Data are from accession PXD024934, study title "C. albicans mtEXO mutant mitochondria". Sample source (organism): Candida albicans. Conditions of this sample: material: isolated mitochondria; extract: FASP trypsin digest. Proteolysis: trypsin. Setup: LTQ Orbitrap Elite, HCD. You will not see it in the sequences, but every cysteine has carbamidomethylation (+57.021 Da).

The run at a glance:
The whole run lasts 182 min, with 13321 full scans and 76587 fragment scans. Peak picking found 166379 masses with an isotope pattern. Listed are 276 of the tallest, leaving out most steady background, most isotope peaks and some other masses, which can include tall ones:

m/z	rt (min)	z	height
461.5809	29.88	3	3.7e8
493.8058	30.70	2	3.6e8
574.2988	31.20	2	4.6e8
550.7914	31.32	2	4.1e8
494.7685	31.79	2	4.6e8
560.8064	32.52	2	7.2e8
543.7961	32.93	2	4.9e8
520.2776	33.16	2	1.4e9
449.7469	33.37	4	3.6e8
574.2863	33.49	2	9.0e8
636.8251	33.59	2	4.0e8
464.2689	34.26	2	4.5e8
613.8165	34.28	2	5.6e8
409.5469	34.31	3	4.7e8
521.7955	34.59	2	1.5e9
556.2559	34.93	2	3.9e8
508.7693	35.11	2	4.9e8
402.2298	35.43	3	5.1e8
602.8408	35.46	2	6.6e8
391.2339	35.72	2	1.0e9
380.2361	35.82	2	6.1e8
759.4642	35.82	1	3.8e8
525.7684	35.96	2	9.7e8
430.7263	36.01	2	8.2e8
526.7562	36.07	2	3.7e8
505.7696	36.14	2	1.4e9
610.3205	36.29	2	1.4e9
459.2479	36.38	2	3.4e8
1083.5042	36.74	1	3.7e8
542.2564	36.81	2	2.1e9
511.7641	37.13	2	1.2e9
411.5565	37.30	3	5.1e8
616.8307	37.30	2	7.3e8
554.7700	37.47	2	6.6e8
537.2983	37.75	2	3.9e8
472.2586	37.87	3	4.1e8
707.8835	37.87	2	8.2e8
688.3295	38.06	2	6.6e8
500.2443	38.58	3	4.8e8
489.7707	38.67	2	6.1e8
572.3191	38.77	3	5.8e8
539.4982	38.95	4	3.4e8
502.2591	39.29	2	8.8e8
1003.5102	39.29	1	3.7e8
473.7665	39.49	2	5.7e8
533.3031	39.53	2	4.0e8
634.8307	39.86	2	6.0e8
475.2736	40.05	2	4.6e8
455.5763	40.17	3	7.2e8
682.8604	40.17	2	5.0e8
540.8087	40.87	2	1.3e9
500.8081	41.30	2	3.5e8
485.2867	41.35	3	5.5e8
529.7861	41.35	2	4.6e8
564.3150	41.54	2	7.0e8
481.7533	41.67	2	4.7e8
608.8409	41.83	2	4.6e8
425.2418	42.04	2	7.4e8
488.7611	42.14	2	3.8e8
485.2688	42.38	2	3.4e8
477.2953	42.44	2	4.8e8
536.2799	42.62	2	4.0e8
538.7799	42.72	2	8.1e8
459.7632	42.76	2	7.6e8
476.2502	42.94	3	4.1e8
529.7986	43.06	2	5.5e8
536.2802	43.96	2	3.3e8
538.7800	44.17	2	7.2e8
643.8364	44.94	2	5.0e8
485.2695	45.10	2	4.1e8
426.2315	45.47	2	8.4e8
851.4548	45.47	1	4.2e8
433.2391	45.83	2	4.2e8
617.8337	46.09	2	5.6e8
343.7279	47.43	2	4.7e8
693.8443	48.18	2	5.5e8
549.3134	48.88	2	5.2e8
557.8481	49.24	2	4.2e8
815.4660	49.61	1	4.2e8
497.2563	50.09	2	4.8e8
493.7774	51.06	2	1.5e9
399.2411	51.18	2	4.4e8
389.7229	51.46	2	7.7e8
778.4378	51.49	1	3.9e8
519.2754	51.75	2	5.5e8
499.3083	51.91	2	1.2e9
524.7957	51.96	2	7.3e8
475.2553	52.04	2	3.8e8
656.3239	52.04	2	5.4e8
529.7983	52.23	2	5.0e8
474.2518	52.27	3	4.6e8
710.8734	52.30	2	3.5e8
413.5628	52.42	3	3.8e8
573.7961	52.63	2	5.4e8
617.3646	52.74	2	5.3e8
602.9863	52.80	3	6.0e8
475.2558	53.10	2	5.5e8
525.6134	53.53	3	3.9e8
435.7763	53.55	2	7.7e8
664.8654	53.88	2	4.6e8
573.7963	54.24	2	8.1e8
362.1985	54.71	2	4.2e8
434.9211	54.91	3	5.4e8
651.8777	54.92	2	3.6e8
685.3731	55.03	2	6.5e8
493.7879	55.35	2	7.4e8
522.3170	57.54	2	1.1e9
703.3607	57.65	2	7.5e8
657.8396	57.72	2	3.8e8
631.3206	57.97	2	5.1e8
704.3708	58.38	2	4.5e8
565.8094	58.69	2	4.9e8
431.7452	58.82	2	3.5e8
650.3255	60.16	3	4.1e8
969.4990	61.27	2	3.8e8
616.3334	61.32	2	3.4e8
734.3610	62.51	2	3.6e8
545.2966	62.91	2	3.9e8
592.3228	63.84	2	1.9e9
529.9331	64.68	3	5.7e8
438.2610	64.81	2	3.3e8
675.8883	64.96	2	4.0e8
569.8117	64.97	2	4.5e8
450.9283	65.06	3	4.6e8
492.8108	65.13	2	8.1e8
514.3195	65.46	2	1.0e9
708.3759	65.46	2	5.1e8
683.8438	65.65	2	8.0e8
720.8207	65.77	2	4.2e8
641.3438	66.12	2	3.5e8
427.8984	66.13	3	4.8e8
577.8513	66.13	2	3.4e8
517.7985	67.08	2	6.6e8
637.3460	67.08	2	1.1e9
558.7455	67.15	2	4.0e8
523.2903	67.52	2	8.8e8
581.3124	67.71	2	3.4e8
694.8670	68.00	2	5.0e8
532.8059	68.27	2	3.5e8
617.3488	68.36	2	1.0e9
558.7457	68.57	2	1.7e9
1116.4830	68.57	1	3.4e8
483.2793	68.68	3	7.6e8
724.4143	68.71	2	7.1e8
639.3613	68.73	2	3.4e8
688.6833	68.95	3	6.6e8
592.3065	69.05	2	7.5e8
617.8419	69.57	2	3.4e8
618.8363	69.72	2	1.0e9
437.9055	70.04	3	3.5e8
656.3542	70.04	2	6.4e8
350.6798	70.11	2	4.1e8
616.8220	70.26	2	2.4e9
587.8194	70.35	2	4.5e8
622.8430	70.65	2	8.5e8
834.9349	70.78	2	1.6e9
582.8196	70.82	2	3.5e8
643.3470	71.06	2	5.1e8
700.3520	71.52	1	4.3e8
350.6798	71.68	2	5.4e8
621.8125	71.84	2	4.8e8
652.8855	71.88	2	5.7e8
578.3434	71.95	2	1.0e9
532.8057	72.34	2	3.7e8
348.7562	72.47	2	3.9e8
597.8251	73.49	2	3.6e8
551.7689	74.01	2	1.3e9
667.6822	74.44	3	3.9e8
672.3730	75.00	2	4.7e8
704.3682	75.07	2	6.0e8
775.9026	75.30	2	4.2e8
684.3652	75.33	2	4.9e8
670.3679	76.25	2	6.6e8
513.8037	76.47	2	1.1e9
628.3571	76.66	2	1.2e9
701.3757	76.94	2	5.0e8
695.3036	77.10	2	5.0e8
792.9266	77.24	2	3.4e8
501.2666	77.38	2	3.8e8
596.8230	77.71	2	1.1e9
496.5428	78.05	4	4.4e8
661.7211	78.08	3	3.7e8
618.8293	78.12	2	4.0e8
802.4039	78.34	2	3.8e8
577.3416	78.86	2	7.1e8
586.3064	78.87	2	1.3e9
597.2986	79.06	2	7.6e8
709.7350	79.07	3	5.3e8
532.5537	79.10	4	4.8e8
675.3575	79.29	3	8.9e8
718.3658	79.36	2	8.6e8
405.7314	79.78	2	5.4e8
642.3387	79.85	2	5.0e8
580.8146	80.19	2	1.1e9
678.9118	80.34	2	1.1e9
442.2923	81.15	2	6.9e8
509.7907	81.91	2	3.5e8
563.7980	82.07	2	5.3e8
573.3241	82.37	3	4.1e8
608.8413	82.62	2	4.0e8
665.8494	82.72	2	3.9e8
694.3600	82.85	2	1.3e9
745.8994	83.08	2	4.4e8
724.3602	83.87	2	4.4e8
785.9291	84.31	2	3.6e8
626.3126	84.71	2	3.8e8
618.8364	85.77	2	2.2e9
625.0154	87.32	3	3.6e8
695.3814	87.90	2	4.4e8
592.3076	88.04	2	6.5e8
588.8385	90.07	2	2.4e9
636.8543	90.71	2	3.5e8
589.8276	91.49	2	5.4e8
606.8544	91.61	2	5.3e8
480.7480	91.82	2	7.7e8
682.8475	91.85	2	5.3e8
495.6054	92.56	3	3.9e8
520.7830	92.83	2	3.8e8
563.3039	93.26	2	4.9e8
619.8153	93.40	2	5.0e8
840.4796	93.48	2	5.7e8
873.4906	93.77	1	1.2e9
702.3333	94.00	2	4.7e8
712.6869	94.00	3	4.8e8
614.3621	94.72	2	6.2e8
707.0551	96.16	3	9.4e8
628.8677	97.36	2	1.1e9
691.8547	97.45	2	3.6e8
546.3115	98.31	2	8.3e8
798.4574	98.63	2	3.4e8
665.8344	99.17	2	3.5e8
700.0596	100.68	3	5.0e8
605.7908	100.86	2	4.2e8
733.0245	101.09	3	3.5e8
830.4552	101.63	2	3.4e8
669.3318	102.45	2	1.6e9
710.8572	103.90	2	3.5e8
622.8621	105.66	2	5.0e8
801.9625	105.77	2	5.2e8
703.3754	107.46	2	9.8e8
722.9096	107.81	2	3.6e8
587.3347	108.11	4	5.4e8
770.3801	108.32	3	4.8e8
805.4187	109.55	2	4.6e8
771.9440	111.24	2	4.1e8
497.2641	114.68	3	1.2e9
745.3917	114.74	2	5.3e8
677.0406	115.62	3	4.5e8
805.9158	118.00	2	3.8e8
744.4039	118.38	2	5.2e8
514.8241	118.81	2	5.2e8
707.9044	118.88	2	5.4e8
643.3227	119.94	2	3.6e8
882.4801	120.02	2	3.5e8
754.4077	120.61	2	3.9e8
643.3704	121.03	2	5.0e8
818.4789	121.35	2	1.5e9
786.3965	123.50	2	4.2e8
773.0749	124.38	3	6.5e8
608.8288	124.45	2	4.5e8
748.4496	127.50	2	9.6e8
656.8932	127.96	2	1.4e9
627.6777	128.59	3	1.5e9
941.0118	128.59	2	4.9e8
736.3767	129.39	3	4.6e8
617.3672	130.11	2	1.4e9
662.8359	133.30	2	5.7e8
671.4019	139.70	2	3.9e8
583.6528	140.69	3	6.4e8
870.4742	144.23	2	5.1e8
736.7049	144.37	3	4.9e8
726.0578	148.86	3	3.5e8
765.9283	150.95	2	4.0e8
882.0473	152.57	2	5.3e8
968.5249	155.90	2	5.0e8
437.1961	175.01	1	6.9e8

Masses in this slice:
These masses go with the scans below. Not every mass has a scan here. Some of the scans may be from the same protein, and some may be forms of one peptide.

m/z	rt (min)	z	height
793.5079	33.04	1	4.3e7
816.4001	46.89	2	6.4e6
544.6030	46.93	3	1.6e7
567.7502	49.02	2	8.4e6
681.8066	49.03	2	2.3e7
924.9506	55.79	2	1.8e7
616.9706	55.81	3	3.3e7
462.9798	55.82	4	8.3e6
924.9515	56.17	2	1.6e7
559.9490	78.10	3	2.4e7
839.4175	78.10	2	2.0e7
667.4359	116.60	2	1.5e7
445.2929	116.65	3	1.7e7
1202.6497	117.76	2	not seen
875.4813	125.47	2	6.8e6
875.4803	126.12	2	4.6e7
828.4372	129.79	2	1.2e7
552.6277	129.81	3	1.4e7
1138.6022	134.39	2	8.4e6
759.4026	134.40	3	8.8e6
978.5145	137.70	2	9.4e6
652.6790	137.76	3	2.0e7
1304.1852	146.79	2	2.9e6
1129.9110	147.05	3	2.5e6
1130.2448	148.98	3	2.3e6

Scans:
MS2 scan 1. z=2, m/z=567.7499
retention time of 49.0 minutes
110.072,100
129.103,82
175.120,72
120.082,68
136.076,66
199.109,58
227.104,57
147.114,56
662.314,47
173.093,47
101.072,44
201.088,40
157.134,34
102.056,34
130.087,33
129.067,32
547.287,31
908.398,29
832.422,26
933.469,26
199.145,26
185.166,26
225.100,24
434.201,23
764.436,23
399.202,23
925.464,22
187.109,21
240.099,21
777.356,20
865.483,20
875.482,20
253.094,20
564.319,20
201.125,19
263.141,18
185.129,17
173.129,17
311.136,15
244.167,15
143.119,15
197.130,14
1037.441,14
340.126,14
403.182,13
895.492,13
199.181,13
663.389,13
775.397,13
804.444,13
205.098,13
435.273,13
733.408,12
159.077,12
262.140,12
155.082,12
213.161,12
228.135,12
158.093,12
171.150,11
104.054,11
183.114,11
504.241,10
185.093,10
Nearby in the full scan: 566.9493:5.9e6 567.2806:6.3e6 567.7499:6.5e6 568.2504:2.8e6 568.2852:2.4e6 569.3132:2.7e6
Likeliest peptide: PEMGYSAHDK
Chance of being right: 99%
Assignments: 102.06 [imm E]; 104.05 [imm M]; 110.07 [imm H]; 129.10 [y1-H2O]; 130.09 [y1-NH3]; 136.08 [imm Y]; 147.11 [y1]; 199.11 [a2]; 227.10 [b2]; 262.14 [y2]; 399.20 [y3]; 777.36 [y7]; 908.40 [y8]; 1037.44 [y9]

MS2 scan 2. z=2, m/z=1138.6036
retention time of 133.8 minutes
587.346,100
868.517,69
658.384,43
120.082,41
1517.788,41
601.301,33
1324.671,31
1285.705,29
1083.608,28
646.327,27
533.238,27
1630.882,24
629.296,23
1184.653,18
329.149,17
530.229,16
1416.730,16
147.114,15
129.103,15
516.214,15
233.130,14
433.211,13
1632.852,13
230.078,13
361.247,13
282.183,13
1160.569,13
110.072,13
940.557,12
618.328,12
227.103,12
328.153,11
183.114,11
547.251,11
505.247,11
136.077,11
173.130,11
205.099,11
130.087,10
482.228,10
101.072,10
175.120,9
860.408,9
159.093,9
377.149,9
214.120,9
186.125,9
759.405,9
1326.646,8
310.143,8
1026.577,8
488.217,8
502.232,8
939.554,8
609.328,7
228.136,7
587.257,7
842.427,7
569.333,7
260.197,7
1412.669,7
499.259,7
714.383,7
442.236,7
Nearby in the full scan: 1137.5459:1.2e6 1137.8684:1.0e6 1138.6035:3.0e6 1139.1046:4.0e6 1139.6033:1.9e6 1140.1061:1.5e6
Likeliest peptide: IGFDNVITMTTGSAPIAPETIK
Chance of being right: 99%
Assignments: 120.08 [imm F]; 129.10 [y1-H2O]; 130.09 [y1-NH3]; 147.11 [y1]; 186.13 [internal NV-CO]; 205.10 [internal GF]; 214.12 [internal NV]; 227.10 [internal PE]; 230.08 [internal DN]; 260.20 [y2]; 282.18 [internal API]; 310.14 [internal PET-H2O]; 328.15 [internal PET]; 329.15 [internal DNV]; 361.25 [y3]; 377.15 [internal FDN]; 433.21 [b4]; 530.23 [b5-NH3]; 547.25 [b5]; 569.33 [y5-H2O]; 587.35 [y5]; 609.33 [internal PIAPET]; 618.33 [a6]; 629.30 [b6-NH3]; 646.33 [b6]; 658.38 [y6]; 759.41 [b7]; 868.52 [y8]; 939.55 [y9]; 1026.58 [y10]; 1083.61 [y11]; 1184.65 [y12]; 1285.71 [y13]; 1416.73 [y14]; 1517.79 [y15]; 1630.88 [y16]

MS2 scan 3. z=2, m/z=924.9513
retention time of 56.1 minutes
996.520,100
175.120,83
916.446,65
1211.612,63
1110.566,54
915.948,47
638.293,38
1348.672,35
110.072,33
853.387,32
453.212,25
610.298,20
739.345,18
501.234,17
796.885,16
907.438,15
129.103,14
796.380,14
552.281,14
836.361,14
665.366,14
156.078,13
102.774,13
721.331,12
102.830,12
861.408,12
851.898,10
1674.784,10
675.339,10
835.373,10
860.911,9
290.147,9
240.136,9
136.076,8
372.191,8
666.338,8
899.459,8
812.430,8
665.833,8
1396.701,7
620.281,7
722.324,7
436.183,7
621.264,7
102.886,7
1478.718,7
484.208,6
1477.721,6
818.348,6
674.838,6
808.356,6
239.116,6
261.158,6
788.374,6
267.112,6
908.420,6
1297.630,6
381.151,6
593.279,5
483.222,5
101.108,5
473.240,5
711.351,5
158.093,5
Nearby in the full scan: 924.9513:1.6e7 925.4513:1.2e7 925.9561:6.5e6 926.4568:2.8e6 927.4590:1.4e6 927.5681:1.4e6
Likeliest peptide: KENEHTNPSFLVYDR
Chance of being right: 99%
Assignments: 101.11 [a1]; 110.07 [imm H]; 136.08 [imm Y]; 158.09 [y1-NH3]; 175.12 [y1]; 239.12 [internal HT]; 240.14 [b2-H2O]; 267.11 [internal EH]; 290.15 [y2]; 372.19 [b3]; 381.15 [internal NEH]; 436.18 [y3-NH3]; 453.21 [y3]; 473.24 [a4]; 483.22 [b4-H2O]; 484.21 [b4-NH3]; 501.23 [b4]; 552.28 [y4]; 610.30 [a5]; 620.28 [b5-H2O]; 621.26 [b5-NH3]; 638.29 [b5]; 665.37 [y5]; 665.83 [y11-H2O²⁺]; 666.34 [y11-H2O²⁺ isotope]; 674.84 [y11²⁺]; 675.34 [y11²⁺ isotope]; 711.35 [a6]; 721.33 [b6-H2O]; 739.35 [b6]; 796.38 [y13²⁺]; 796.89 [y13²⁺ isotope]; 812.43 [y6]; 835.37 [b7-H2O]; 836.36 [b7-NH3]; 851.90 [y14-H2O²⁺]; 853.39 [b7]; 860.91 [y14²⁺]; 861.41 [y14²⁺ isotope]; 899.46 [y7]; 915.95 [precursor-H2O²⁺]; 916.45 [precursor-NH3²⁺]; 996.52 [y8]; 1110.57 [y9]; 1211.61 [y10]; 1297.63 [b11]; 1348.67 [y11]; 1396.70 [b12]; 1477.72 [y12]; 1478.72 [y12 isotope]; 1674.78 [b14]

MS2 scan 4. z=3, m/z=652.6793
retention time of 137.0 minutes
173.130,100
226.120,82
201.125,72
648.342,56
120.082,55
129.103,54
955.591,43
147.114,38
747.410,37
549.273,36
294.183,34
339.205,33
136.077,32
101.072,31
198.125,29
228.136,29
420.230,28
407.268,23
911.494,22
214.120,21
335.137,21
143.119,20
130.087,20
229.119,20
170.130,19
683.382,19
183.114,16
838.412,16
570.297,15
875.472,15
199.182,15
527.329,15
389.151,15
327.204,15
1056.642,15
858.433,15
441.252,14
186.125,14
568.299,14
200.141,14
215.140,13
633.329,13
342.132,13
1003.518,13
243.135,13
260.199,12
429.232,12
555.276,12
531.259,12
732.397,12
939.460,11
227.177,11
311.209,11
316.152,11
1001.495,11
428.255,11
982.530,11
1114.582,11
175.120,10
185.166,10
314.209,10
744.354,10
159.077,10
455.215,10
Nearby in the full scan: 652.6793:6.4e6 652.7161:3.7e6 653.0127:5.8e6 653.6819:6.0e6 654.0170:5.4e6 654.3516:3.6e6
Likeliest peptide: FKDEIVNQADIIEFFK
Chance of being right: 99%
Assignments: 101.07 [imm Q]; 120.08 [imm F]; 129.10 [y1-H2O]; 130.09 [y1-NH3]; 147.11 [y1]; 294.18 [y2]; 441.25 [y3]; 570.30 [y4]; 633.33 [b5]; 683.38 [y5]; 732.40 [b6]; 911.49 [y7]; 982.53 [y8]

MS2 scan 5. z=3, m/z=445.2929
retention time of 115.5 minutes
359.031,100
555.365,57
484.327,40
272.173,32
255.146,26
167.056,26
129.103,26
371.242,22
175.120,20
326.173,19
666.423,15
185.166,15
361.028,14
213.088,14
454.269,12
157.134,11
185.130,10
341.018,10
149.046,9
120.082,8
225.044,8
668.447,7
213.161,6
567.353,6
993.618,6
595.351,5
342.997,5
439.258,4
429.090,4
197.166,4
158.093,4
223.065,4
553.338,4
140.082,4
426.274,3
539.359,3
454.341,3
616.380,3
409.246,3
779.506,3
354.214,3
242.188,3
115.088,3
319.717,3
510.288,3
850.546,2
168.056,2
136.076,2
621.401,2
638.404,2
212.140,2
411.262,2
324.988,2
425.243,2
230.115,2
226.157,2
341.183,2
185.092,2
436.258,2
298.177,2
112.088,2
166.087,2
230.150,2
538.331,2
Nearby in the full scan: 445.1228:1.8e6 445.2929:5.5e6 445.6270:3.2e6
Likeliest peptide: VLKPDLLALVPR
Chance of being right: 99%
Assignments: 112.09 [imm R-NH3]; 157.13 [internal LA-CO]; 158.09 [y1-NH3]; 175.12 [y1]; 185.09 [internal PD-CO]; 185.13 [internal LA]; 185.17 [a2]; 213.09 [internal PD]; 213.16 [b2]; 226.16 [internal KP]; 242.19 [internal LK]; 255.15 [y2-NH3]; 272.17 [y2]; 326.17 [internal PDL]; 341.18 [internal KPD]; 354.21 [y3-NH3]; 371.24 [y3]; 439.26 [internal PDLL]; 454.27 [internal LKPD]; 484.33 [y4]; 553.34 [b5]; 555.37 [y5]; 666.42 [b6]; 668.45 [y6]; 779.51 [b7]; 850.55 [b8]; 993.62 [y9]

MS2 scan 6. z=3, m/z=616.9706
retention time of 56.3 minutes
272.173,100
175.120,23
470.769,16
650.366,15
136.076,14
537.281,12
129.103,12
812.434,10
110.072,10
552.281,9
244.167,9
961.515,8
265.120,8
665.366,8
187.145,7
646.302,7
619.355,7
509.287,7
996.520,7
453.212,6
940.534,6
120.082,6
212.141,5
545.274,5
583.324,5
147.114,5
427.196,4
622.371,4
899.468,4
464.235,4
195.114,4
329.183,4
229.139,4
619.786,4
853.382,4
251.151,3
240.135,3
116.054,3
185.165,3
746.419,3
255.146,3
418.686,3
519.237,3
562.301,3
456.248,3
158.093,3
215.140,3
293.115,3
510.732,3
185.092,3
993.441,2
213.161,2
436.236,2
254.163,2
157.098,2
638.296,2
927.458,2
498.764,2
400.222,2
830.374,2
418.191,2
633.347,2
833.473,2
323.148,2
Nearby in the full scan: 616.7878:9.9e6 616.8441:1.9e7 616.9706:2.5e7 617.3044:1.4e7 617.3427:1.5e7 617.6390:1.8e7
Same neutral mass as scan 3, at another charge and at about the same time. Shared peaks include scan 3's b7, y1, y3, y4, y5, y6, y7 and y8.
Likeliest peptide: KENEHTNPSFLVYDR
Chance of being right: 99%
Assignments: 110.07 [imm H]; 120.08 [imm F]; 136.08 [imm Y]; 158.09 [y1-NH3]; 175.12 [y1]; 240.14 [b2-H2O]; 418.19 [b7-H2O²⁺]; 418.69 [b7-NH3²⁺]; 427.20 [b7²⁺]; 453.21 [y3]; 498.76 [y8²⁺]; 519.24 [b9²⁺]; 552.28 [y4]; 638.30 [b5]; 665.37 [y5]; 812.43 [y6]; 853.38 [b7]; 899.47 [y7]; 996.52 [y8]
Probable co-eluting peptide: TINAHLPVDPR, 2+, precursor 616.85. Ions: 215.14 [b2]; 272.17 [y2]; 329.18 [b3]; 400.22 [b4]; 537.28 [b5]; 583.32 [y5]; 650.37 [b6]; 833.47 [y7]; 961.52 [b9]

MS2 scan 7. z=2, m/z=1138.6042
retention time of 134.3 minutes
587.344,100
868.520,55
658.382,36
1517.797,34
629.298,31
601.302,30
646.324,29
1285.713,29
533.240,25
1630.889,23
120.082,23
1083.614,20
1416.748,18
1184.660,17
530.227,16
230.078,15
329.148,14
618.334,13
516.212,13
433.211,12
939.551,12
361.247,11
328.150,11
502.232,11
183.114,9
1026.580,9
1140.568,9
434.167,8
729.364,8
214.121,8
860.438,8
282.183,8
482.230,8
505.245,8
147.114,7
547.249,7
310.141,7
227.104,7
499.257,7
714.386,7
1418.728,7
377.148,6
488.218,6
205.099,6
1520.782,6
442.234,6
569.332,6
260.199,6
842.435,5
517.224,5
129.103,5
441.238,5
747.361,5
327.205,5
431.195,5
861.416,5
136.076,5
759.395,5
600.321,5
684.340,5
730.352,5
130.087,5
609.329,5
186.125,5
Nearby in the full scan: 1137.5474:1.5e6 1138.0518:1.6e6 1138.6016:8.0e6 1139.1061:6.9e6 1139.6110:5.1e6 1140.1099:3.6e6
Same precursor as scan 2. Recurring here: scan 2's y8, y9, y11, y12, y13, y14, y15 and y16.
Likeliest peptide: IGFDNVITMTTGSAPIAPETIK
Chance of being right: 99%
Assignments: 120.08 [imm F]; 129.10 [y1-H2O]; 130.09 [y1-NH3]; 147.11 [y1]; 186.13 [internal NV-CO]; 205.10 [internal GF]; 214.12 [internal NV]; 227.10 [internal PE]; 230.08 [internal DN]; 260.20 [y2]; 282.18 [internal API]; 310.14 [internal PET-H2O]; 327.21 [internal NVI]; 328.15 [internal PET]; 329.15 [internal DNV]; 361.25 [y3]; 377.15 [internal FDN]; 433.21 [b4]; 434.17 [internal GFDN]; 441.24 [internal PETI]; 442.23 [internal DNVI]; 530.23 [b5-NH3]; 547.25 [b5]; 569.33 [y5-H2O]; 587.34 [y5]; 609.33 [internal PIAPET]; 629.30 [b6-NH3]; 646.32 [b6]; 658.38 [y6]; 868.52 [y8]; 939.55 [y9]; 1083.61 [y11]; 1184.66 [y12]; 1285.71 [y13]; 1416.75 [y14]; 1517.80 [y15]; 1630.89 [y16]

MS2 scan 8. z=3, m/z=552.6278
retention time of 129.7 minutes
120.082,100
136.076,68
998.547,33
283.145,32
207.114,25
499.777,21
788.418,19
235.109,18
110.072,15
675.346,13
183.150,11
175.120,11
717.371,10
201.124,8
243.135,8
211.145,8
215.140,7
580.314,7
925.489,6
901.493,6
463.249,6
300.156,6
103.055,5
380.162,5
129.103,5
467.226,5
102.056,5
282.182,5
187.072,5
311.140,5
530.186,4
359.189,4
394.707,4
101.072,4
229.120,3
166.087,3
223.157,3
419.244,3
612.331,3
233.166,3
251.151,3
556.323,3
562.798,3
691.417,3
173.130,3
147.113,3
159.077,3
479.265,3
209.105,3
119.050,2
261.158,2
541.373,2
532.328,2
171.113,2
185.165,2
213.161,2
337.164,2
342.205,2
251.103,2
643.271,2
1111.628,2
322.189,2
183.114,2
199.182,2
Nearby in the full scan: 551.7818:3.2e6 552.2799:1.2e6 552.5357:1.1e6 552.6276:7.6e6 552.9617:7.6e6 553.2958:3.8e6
Likeliest peptide: FYSFLPLAHIYER
Chance of being right: 99%
Assignments: 102.06 [imm E]; 110.07 [imm H]; 120.08 [imm F]; 136.08 [imm Y]; 175.12 [y1]; 183.15 [internal LP-CO]; 207.11 [internal SF-CO]; 209.11 [internal AH]; 211.15 [internal LP]; 223.16 [internal HI-CO]; 235.11 [internal SF]; 251.10 [internal YS]; 251.15 [internal HI]; 282.18 [internal PLA]; 283.15 [a2]; 311.14 [b2]; 322.19 [internal LAH]; 359.19 [y5²⁺]; 380.16 [b3-H2O]; 394.71 [y6²⁺]; 419.24 [internal PLAH]; 467.23 [y3]; 499.78 [y8²⁺]; 532.33 [internal PLAHI]; 556.32 [y9²⁺]; 580.31 [y4]; 717.37 [y5]; 788.42 [y6]; 901.49 [y7]; 998.55 [y8]; 1111.63 [y9]

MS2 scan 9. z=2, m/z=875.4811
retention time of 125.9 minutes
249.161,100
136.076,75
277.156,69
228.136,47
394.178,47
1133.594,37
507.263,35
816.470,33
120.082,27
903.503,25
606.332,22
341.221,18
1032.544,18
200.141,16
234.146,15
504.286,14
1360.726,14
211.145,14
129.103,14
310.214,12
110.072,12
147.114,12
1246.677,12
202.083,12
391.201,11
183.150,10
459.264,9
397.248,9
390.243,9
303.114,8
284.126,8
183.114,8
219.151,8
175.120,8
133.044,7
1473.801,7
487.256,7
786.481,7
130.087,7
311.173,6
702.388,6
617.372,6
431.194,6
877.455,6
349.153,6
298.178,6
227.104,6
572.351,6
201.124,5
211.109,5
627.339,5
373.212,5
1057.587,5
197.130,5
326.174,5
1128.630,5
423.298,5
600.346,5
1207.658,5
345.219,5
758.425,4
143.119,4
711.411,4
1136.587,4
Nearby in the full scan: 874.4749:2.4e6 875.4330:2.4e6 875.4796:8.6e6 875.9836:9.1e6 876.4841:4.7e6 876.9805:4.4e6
Likeliest peptide: YILNLTESPIVICSK
Chance of being right: 99%
Assignments: 129.10 [y1-H2O]; 130.09 [y1-NH3]; 133.04 [imm C(cam)]; 136.08 [imm Y]; 147.11 [y1]; 183.15 [internal PI-CO]; 200.14 [internal LN-CO]; 211.15 [internal PI]; 228.14 [internal LN]; 234.15 [y2]; 249.16 [a2]; 277.16 [b2]; 298.18 [internal SPI]; 310.21 [internal PIV]; 341.22 [internal ILN]; 390.24 [b3]; 394.18 [y3]; 397.25 [internal SPIV]; 423.30 [internal PIVI]; 487.26 [b4-NH3]; 504.29 [b4]; 507.26 [y4]; 600.35 [b5-NH3]; 606.33 [y5]; 617.37 [b5]; 702.39 [y6-NH3]; 816.47 [y7]; 903.50 [y8]; 1032.54 [y9]; 1133.59 [y10]; 1246.68 [y11]; 1360.73 [y12]; 1473.80 [y13]

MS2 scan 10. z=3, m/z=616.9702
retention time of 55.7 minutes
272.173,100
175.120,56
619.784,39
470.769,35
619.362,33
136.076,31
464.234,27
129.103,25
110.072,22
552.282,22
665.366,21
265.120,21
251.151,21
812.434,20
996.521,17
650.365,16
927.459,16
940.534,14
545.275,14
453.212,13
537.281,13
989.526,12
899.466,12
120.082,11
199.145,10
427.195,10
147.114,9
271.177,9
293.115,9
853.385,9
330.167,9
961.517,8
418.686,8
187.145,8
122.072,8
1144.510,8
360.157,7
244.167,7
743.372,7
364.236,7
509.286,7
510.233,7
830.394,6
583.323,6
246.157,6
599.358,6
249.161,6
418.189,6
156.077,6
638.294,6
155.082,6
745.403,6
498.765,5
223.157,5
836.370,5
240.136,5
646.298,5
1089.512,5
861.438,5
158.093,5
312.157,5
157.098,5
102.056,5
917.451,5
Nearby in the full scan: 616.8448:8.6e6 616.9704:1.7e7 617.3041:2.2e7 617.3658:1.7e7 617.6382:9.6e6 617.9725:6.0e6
Same neutral mass as scan 3, in a different charge state and at about the same time. Shared peaks include scan 3's b7, y1, y3, y4, y5, y6, y7 and y8.
Likeliest peptide: KENEHTNPSFLVYDR
Chance of being right: 99%
Assignments: 102.06 [imm E]; 110.07 [imm H]; 120.08 [imm F]; 136.08 [imm Y]; 158.09 [y1-NH3]; 175.12 [y1]; 240.14 [b2-H2O]; 418.19 [b7-H2O²⁺]; 418.69 [b7-NH3²⁺]; 427.20 [b7²⁺]; 453.21 [y3]; 498.77 [y8²⁺]; 510.23 [b9-H2O²⁺]; 552.28 [y4]; 638.29 [b5]; 665.37 [y5]; 812.43 [y6]; 853.39 [b7]; 899.47 [y7]; 996.52 [y8]

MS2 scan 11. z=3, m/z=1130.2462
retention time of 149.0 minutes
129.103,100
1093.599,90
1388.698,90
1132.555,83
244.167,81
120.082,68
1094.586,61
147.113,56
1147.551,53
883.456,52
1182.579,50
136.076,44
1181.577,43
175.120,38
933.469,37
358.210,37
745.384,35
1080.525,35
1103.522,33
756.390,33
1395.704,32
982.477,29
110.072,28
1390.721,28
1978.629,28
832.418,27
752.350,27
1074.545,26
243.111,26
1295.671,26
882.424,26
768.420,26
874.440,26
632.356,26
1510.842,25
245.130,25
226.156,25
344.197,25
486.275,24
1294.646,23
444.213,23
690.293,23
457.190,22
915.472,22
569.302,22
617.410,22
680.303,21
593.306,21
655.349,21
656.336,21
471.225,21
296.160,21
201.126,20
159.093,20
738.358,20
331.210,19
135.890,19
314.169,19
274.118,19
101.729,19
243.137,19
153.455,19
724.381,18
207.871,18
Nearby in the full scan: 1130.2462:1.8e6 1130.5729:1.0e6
Likeliest peptide: LGEINQLDPIPPTPETEFTITFTSGTTGANPK picked at isotope +2
Chance of being right: 90%
Assignments: 120.08 [imm F]; 129.10 [y1-H2O]; 147.11 [y1]; 226.16 [y2-H2O]; 243.11 [internal GAN]; 244.17 [y2]; 296.16 [internal PPT]; 358.21 [y3]; 471.23 [internal NQLD]; 486.28 [y5]; 569.30 [y6-H2O]; 655.35 [b6]; 745.38 [y8]; 768.42 [b7]; 832.42 [y9]; 883.46 [b8]; 933.47 [y10]; 1080.53 [y11]; 1093.60 [b10]; 1147.55 [y22²⁺]; 1181.58 [y12]; 1182.58 [y12 isotope]; 1294.65 [y13]; 1395.70 [y14]

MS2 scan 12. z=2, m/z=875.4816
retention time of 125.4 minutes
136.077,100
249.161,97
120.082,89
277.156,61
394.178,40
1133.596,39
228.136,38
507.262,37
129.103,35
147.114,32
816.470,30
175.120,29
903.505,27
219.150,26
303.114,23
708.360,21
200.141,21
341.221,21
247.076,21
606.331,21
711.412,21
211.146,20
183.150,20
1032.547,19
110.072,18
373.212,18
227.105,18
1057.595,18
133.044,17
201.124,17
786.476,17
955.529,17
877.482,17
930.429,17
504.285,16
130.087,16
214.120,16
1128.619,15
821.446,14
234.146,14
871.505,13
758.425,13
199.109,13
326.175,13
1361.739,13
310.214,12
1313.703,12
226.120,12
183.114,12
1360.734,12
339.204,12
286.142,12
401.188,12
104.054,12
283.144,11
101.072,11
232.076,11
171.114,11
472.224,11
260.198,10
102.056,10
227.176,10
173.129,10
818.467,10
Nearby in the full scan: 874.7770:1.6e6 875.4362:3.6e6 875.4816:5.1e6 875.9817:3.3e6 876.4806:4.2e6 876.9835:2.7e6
The same precursor as scan 9. The peaks in common include that scan's y3, y4, y5, y7, y8, y9, y10 and y12.
Likeliest peptide: YILNLTESPIVICSK
Chance of being right: 99%
Assignments: 102.06 [imm E]; 129.10 [y1-H2O]; 130.09 [y1-NH3]; 133.04 [imm C(cam)]; 136.08 [imm Y]; 147.11 [y1]; 234.15 [y2]; 249.16 [a2]; 277.16 [b2]; 310.21 [internal PIV]; 341.22 [internal ILN]; 394.18 [y3]; 504.29 [b4]; 507.26 [y4]; 606.33 [y5]; 816.47 [y7]; 903.51 [y8]; 1032.55 [y9]; 1133.60 [y10]; 1360.73 [y12]; 1361.74 [y12 isotope]

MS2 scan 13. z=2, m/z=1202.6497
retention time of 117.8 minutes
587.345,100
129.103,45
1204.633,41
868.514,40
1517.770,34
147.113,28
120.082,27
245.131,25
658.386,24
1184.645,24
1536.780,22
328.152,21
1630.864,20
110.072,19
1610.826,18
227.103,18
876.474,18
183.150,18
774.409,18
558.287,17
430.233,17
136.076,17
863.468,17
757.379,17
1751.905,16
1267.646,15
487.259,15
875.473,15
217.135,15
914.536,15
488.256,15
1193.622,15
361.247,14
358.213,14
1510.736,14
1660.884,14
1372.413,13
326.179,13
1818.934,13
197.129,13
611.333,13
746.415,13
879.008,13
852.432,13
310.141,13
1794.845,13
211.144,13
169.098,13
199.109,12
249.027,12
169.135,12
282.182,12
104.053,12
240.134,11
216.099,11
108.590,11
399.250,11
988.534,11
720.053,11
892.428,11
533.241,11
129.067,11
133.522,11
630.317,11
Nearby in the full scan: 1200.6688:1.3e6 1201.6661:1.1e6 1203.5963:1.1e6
Relative to scan 7, this peptide measures about 128.09 Da heavier. The peaks in common include scan 7's y1, y3, y5, y6, y8, y12, y15 and y16. Moved by the same mass: scan 7's b6 to 774.41 (b7 here).
Likeliest peptide: KIGFDNVITMTTGSAPIAPETIK
Chance of being right: 90%
Assignments: 104.05 [imm M]; 120.08 [imm F]; 129.10 [y1-H2O]; 147.11 [y1]; 216.10 [internal GSA]; 282.18 [b3-NH3]; 310.14 [internal PET-H2O]; 328.15 [internal PET]; 361.25 [y3]; 587.35 [y5]; 658.39 [y6]; 746.42 [a7]; 757.38 [b7-NH3]; 774.41 [b7]; 868.51 [y8]; 988.53 [b9]; 1184.65 [y12]; 1193.62 [precursor-H2O²⁺]; 1517.77 [y15]; 1536.78 [b15]; 1630.86 [y16]

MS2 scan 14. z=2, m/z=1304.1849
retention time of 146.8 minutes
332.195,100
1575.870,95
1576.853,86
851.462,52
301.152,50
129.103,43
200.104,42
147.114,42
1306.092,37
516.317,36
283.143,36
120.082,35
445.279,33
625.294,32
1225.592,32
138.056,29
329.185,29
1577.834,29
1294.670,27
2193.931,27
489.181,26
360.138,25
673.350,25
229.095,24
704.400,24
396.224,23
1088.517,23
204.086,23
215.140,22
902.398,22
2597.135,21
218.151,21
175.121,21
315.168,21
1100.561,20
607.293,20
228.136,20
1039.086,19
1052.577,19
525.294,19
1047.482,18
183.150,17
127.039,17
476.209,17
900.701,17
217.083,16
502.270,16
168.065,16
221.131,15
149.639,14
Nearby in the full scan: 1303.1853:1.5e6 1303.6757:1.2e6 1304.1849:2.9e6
Likeliest peptide: AQTINNMEKPWLQSIFSTAINAK picked at isotope +2
Chance of being right: 98%
Assignments: 120.08 [imm F]; 129.10 [y1-H2O]; 147.11 [y1]; 200.10 [b2]; 215.14 [internal TI]; 218.15 [y2]; 228.14 [internal IN]; 229.10 [internal NN]; 283.14 [b3-H2O]; 301.15 [b3]; 315.17 [y3-NH3]; 329.19 [internal TIN]; 332.20 [y3]; 360.14 [internal NNM]; 396.22 [b4-H2O]; 445.28 [y4]; 489.18 [internal NNME]; 516.32 [y5]; 625.29 [b6-NH3]; 704.40 [y7]; 851.46 [y8]; 902.40 [b8]; 1294.67 [precursor-NH3²⁺]; 1575.87 [y14]

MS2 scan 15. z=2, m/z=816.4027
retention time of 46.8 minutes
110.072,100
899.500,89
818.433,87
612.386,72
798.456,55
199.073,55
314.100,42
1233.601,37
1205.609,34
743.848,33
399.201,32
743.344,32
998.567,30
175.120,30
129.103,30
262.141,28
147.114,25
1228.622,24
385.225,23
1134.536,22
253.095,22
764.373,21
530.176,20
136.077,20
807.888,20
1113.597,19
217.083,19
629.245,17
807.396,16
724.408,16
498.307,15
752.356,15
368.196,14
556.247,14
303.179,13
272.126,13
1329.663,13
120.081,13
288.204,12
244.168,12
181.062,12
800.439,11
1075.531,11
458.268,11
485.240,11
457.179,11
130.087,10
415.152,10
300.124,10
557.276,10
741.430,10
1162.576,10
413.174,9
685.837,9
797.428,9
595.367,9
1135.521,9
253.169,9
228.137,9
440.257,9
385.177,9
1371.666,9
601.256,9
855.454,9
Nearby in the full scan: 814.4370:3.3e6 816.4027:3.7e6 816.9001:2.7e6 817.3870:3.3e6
Relative to scan 1, this peptide measures about 497.31 Da heavier. Recurring here: scan 1's y1, y2 and y3. Shifted by that mass: scan 1's b2 to 724.41 (b6 here).
Likeliest peptide: IRDIPEMGYSAHDK
Chance of being right: 99%
Assignments: 110.07 [imm H]; 129.10 [y1-H2O]; 130.09 [y1-NH3]; 136.08 [imm Y]; 147.11 [y1]; 253.17 [b2-NH3]; 262.14 [y2]; 368.20 [b3-NH3]; 385.23 [b3]; 399.20 [y3]; 498.31 [b4]; 557.28 [y5]; 595.37 [b5]; 685.84 [b12²⁺]; 724.41 [b6]; 743.34 [b13²⁺]; 743.85 [b13²⁺ isotope]; 807.40 [precursor-H2O²⁺]; 807.89 [precursor-NH3²⁺]; 855.45 [b7]; 1075.53 [b9]; 1162.58 [b10]; 1205.61 [a11]; 1233.60 [b11]

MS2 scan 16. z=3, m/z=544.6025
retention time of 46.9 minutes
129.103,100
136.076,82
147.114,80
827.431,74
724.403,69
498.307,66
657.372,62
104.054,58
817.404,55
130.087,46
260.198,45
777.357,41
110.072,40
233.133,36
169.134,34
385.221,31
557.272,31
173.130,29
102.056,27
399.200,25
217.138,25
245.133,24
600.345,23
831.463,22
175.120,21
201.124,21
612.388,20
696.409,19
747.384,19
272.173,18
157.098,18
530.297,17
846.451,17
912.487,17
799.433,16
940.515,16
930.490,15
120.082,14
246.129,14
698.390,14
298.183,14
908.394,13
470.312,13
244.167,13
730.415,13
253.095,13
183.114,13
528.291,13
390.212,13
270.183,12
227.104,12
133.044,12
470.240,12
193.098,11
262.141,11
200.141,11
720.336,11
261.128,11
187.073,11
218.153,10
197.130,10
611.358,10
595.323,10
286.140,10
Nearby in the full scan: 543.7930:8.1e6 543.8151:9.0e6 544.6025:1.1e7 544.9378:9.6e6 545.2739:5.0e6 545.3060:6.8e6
The same neutral mass as scan 15, at another charge and at about the same time. Recurring here: scan 15's b3, b4, b6, y1, y2, y3 and y5.
Likeliest peptide: IRDIPEMGYSAHDK
Chance of being right: 99%
Assignments: 102.06 [imm E]; 104.05 [imm M]; 110.07 [imm H]; 129.10 [y1-H2O]; 130.09 [y1-NH3]; 136.08 [imm Y]; 147.11 [y1]; 262.14 [y2]; 298.18 [b5²⁺]; 385.22 [b3]; 399.20 [y3]; 470.24 [y4]; 470.31 [a4]; 498.31 [b4]; 557.27 [y5]; 696.41 [a6]; 720.34 [y6]; 724.40 [b6]; 777.36 [y7]; 908.39 [y8]

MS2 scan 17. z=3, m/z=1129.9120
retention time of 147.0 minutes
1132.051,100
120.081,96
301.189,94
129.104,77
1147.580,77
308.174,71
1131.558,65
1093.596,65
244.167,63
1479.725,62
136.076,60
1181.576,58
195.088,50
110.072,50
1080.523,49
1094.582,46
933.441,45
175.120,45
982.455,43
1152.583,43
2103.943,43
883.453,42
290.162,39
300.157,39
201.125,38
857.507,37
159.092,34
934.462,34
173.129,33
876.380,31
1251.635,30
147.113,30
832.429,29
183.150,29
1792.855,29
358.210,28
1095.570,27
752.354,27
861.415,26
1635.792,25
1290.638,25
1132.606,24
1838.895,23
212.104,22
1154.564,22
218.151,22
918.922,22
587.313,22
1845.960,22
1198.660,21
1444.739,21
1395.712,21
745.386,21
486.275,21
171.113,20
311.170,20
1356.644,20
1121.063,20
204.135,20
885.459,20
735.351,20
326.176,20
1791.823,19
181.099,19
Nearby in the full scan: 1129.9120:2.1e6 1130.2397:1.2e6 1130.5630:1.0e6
Likeliest peptide: LGEINQLDPIPPTPETEFTITFTSGTTGANPK picked at isotope +1
Chance of being right: 90%
Assignments: 120.08 [imm F]; 129.10 [y1-H2O]; 147.11 [y1]; 171.11 [b2]; 244.17 [y2]; 300.16 [b3]; 358.21 [y3]; 486.28 [y5]; 587.31 [y6]; 745.39 [y8]; 832.43 [y9]; 883.45 [b8]; 1080.52 [y11]; 1093.60 [b10]; 1147.58 [y22²⁺]; 1181.58 [y12]; 1395.71 [y14]

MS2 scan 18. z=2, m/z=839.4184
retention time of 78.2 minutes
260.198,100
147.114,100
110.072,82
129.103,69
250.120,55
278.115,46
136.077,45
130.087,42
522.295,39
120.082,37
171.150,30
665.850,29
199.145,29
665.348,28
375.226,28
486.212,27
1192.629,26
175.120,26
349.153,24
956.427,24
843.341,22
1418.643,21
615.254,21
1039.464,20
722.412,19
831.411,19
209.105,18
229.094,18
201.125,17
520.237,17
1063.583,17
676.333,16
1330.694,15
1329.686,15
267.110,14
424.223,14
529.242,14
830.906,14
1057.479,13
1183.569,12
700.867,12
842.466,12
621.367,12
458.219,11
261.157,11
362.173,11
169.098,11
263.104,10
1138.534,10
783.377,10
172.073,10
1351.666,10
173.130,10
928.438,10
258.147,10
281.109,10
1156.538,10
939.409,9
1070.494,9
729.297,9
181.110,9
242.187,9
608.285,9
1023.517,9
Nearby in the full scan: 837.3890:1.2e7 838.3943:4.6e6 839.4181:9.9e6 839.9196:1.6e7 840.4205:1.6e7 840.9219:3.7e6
Likeliest peptide: NYAHENNITVFDIK
Chance of being right: 99%
Assignments: 110.07 [imm H]; 120.08 [imm F]; 129.10 [y1-H2O]; 130.09 [y1-NH3]; 136.08 [imm Y]; 147.11 [y1]; 173.13 [internal TV-CO]; 181.11 [internal AH-CO]; 201.13 [internal TV]; 209.11 [internal AH]; 229.09 [internal NN]; 242.19 [y2-H2O]; 250.12 [a2]; 260.20 [y2]; 263.10 [internal FD]; 267.11 [internal HE]; 278.12 [b2]; 349.15 [b3]; 362.17 [internal VFD]; 375.23 [y3]; 458.22 [a4]; 486.21 [b4]; 520.24 [b9-H2O²⁺]; 522.30 [y4]; 529.24 [b9²⁺]; 615.25 [b5]; 621.37 [y5]; 665.35 [y11²⁺]; 665.85 [y11²⁺ isotope]; 700.87 [y12²⁺]; 722.41 [y6]; 729.30 [b6]; 830.91 [precursor-NH3²⁺]; 831.41 [precursor-NH3²⁺ isotope]; 843.34 [b7]; 928.44 [a8]; 939.41 [b8-NH3]; 956.43 [b8]; 1039.46 [b9-H2O]; 1057.48 [b9]; 1063.58 [y9]; 1138.53 [b10-H2O]; 1156.54 [b10]; 1192.63 [y10]; 1329.69 [y11]; 1330.69 [y11 isotope]; 1418.64 [b12]

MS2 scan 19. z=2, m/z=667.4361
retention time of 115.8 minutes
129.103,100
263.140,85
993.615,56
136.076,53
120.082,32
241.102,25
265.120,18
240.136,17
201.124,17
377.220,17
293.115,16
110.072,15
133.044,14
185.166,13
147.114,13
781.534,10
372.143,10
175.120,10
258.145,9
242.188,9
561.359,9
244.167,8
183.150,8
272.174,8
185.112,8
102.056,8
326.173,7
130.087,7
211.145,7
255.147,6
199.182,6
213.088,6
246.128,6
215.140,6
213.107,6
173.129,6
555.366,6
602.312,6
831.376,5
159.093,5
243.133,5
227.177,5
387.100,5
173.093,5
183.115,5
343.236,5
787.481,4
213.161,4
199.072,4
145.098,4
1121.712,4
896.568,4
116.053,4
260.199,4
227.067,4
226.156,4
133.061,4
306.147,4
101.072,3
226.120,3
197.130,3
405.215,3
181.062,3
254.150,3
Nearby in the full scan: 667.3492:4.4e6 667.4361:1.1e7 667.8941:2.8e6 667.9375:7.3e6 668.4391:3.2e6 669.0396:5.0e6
The same neutral mass as scan 5, at another charge and at about the same time. Recurring here: scan 5's b2, y1, y2, y5 and y9.
Likeliest peptide: VLKPDLLALVPR
Chance of being right: 99%
Assignments: 175.12 [y1]; 185.17 [a2]; 213.16 [b2]; 255.15 [y2-NH3]; 272.17 [y2]; 555.37 [y5]; 561.36 [y10²⁺]; 781.53 [y7]; 896.57 [y8]; 993.62 [y9]; 1121.71 [y10]

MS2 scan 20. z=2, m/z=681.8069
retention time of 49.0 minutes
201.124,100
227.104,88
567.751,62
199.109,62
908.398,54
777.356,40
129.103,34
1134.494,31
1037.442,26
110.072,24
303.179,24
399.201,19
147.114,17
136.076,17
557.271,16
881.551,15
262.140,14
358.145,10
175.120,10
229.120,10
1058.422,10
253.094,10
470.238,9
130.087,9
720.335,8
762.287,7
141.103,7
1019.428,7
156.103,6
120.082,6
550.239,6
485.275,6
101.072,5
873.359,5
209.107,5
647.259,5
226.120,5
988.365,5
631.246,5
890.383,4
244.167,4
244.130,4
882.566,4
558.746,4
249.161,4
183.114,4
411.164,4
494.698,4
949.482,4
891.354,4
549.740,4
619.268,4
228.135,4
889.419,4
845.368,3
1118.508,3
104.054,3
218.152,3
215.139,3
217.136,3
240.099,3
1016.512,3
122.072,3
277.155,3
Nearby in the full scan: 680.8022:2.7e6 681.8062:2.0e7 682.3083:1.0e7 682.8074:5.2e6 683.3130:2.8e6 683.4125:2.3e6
Compared with scan 1, this peptide measures about 228.11 Da heavier. The two peak together, so the shorter may have broken off the longer in the ion source. Recurring here: that scan's y1, y2, y3, y7, y8 and y9.
Likeliest peptide: DIPEMGYSAHDK
Chance of being right: 99%
Assignments: 104.05 [imm M]; 110.07 [imm H]; 129.10 [y1-H2O]; 130.09 [y1-NH3]; 136.08 [imm Y]; 147.11 [y1]; 199.11 [internal PE-CO]; 201.12 [a2]; 227.10 [internal PE]; 229.12 [b2]; 244.13 [y2-H2O]; 253.09 [internal HD]; 262.14 [y2]; 358.15 [internal PEM]; 399.20 [y3]; 411.16 [internal SAHD]; 470.24 [y4]; 557.27 [y5]; 558.75 [y10-H2O²⁺]; 567.75 [y10²⁺]; 720.34 [y6]; 777.36 [y7]; 890.38 [y8-H2O]; 908.40 [y8]; 1019.43 [y9-H2O]; 1037.44 [y9]; 1134.49 [y10]

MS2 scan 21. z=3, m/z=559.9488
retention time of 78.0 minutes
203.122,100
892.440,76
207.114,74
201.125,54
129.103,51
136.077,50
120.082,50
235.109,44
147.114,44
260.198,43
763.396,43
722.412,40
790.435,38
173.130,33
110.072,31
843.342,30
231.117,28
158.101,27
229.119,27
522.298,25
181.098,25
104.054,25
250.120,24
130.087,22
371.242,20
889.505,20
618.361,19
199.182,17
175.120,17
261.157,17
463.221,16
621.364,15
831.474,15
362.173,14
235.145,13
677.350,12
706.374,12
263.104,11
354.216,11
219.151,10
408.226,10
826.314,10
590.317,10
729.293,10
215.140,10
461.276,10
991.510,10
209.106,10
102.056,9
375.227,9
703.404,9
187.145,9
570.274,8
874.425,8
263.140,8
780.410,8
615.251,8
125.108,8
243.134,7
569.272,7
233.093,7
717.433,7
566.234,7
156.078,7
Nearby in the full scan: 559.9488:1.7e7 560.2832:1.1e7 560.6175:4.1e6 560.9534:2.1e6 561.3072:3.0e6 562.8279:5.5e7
The same neutral mass as scan 18, in a different charge state and at about the same time. Shared peaks include scan 18's b6, b7, y1, y2, y3, y4, y5 and y6.
Likeliest peptide: NYAHENNITVFDIK
Chance of being right: 99%
Assignments: 102.06 [imm E]; 110.07 [imm H]; 120.08 [imm F]; 129.10 [y1-H2O]; 130.09 [y1-NH3]; 136.08 [imm Y]; 147.11 [y1]; 250.12 [a2]; 260.20 [y2]; 362.17 [internal VFD]; 375.23 [y3]; 461.28 [internal ITVF]; 463.22 [internal TVFD]; 522.30 [y4]; 615.25 [b5]; 621.36 [y5]; 722.41 [y6]; 729.29 [b6]; 826.31 [b7-NH3]; 843.34 [b7]

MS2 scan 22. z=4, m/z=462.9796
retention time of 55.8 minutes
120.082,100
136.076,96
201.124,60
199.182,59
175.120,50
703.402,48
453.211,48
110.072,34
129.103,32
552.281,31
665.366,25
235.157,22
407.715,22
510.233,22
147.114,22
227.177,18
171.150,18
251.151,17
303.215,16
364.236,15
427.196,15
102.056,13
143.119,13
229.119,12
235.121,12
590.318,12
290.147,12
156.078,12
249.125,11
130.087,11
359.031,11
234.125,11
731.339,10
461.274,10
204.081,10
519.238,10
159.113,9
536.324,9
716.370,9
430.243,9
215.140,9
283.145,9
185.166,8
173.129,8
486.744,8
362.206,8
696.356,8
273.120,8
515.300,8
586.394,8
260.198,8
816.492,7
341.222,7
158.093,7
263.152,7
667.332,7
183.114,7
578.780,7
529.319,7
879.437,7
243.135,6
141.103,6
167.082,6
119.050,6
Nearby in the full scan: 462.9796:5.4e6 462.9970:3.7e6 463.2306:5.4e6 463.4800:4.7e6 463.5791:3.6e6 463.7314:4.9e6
Same neutral mass as scan 10, at another charge and at about the same time. The peaks in common include that scan's b7²⁺, y1, y3, y4 and y5.
Likeliest peptide: KENEHTNPSFLVYDR
Chance of being right: 99%
Assignments: 102.06 [imm E]; 110.07 [imm H]; 120.08 [imm F]; 136.08 [imm Y]; 158.09 [y1-NH3]; 175.12 [y1]; 273.12 [y2-NH3]; 290.15 [y2]; 427.20 [b7²⁺]; 453.21 [y3]; 510.23 [b9-H2O²⁺]; 519.24 [b9²⁺]; 552.28 [y4]; 665.37 [y5]

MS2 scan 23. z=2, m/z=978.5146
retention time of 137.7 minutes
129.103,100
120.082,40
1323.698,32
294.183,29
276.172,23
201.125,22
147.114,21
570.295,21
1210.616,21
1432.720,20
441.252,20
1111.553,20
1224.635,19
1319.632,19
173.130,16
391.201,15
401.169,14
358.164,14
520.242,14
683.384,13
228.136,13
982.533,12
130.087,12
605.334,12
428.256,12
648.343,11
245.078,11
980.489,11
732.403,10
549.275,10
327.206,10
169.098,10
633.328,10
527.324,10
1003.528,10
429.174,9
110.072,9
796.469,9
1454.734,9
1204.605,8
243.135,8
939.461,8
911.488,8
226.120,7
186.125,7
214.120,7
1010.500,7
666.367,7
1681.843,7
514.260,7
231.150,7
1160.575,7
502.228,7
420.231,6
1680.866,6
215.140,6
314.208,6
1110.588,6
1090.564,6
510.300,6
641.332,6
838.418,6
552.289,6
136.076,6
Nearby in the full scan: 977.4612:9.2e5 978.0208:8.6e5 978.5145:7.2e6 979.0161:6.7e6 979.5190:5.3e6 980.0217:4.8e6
Same neutral mass as scan 4, at another charge. Recurring here: scan 4's b6, y1, y2, y3, y4, y5, y7 and y8.
Likeliest peptide: FKDEIVNQADIIEFFK
Chance of being right: 99%
Assignments: 120.08 [imm F]; 129.10 [y1-H2O]; 130.09 [y1-NH3]; 147.11 [y1]; 186.13 [internal VN-CO]; 214.12 [internal VN]; 215.14 [internal EI-CO]; 243.14 [internal EI]; 245.08 [internal DE]; 276.17 [b2]; 294.18 [y2]; 327.21 [internal IVN]; 358.16 [internal DEI]; 391.20 [b3]; 429.17 [internal NQAD]; 441.25 [y3]; 502.23 [b4-H2O]; 514.26 [b9-H2O²⁺]; 520.24 [b4]; 552.29 [y4-H2O]; 570.30 [y4]; 605.33 [a5]; 633.33 [b5]; 683.38 [y5]; 732.40 [b6]; 796.47 [y6]; 911.49 [y7]; 982.53 [y8]; 1110.59 [y9]; 1160.58 [b10]; 1224.64 [y10]; 1323.70 [y11]; 1680.87 [y14]

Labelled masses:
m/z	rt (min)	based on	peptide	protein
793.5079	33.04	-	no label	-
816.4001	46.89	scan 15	IRDIPEMGYSAHDK	FAA21
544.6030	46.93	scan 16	IRDIPEMGYSAHDK	FAA21
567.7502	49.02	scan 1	PEMGYSAHDK	FAA21
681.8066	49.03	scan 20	DIPEMGYSAHDK	FAA21
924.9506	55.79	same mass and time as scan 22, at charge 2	KENEHTNPSFLVYDR	FAA21
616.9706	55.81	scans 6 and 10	KENEHTNPSFLVYDR	FAA21
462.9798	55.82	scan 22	KENEHTNPSFLVYDR	FAA21
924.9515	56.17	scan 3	KENEHTNPSFLVYDR	FAA21
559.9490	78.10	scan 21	NYAHENNITVFDIK	FAA21
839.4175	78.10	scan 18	NYAHENNITVFDIK	FAA21
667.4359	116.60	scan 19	VLKPDLLALVPR	FAA21
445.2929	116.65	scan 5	VLKPDLLALVPR	FAA21
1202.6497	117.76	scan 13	KIGFDNVITMTTGSAPIAPETIK	FAA21
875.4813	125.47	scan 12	YILNLTESPIVICSK	FAA21
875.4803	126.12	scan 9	YILNLTESPIVICSK	FAA21
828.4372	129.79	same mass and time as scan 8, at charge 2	FYSFLPLAHIYER	FAA21
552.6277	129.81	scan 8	FYSFLPLAHIYER	FAA21
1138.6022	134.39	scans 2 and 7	IGFDNVITMTTGSAPIAPETIK	FAA21
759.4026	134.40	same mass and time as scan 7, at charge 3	IGFDNVITMTTGSAPIAPETIK	FAA21
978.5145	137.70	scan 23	FKDEIVNQADIIEFFK	FAA21
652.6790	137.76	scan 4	FKDEIVNQADIIEFFK	FAA21
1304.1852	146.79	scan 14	AQTINNMEKPWLQSIFSTAINAK picked at isotope +2	FAA21
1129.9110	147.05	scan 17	LGEINQLDPIPPTPETEFTITFTSGTTGANPK picked at isotope +1	FAA21
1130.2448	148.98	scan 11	LGEINQLDPIPPTPETEFTITFTSGTTGANPK picked at isotope +2	FAA21

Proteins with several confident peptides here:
- Scans 1, 2, 3, 4, 5, 6, 7, 8, 9, 10, 11, 12, 13, 14, 15, 16, 17, 18, 19, 20, 21, 22 and 23: 13 peptides of Medium-chain fatty acid-CoA ligase (FAA21, A0A1D8PJI7). These scans cover residues 184-198, 236-249, 254-285, 313-325, 355-366, 377-399, 406-420, 428-450, 497-510 and 626-641 of its 718 residues.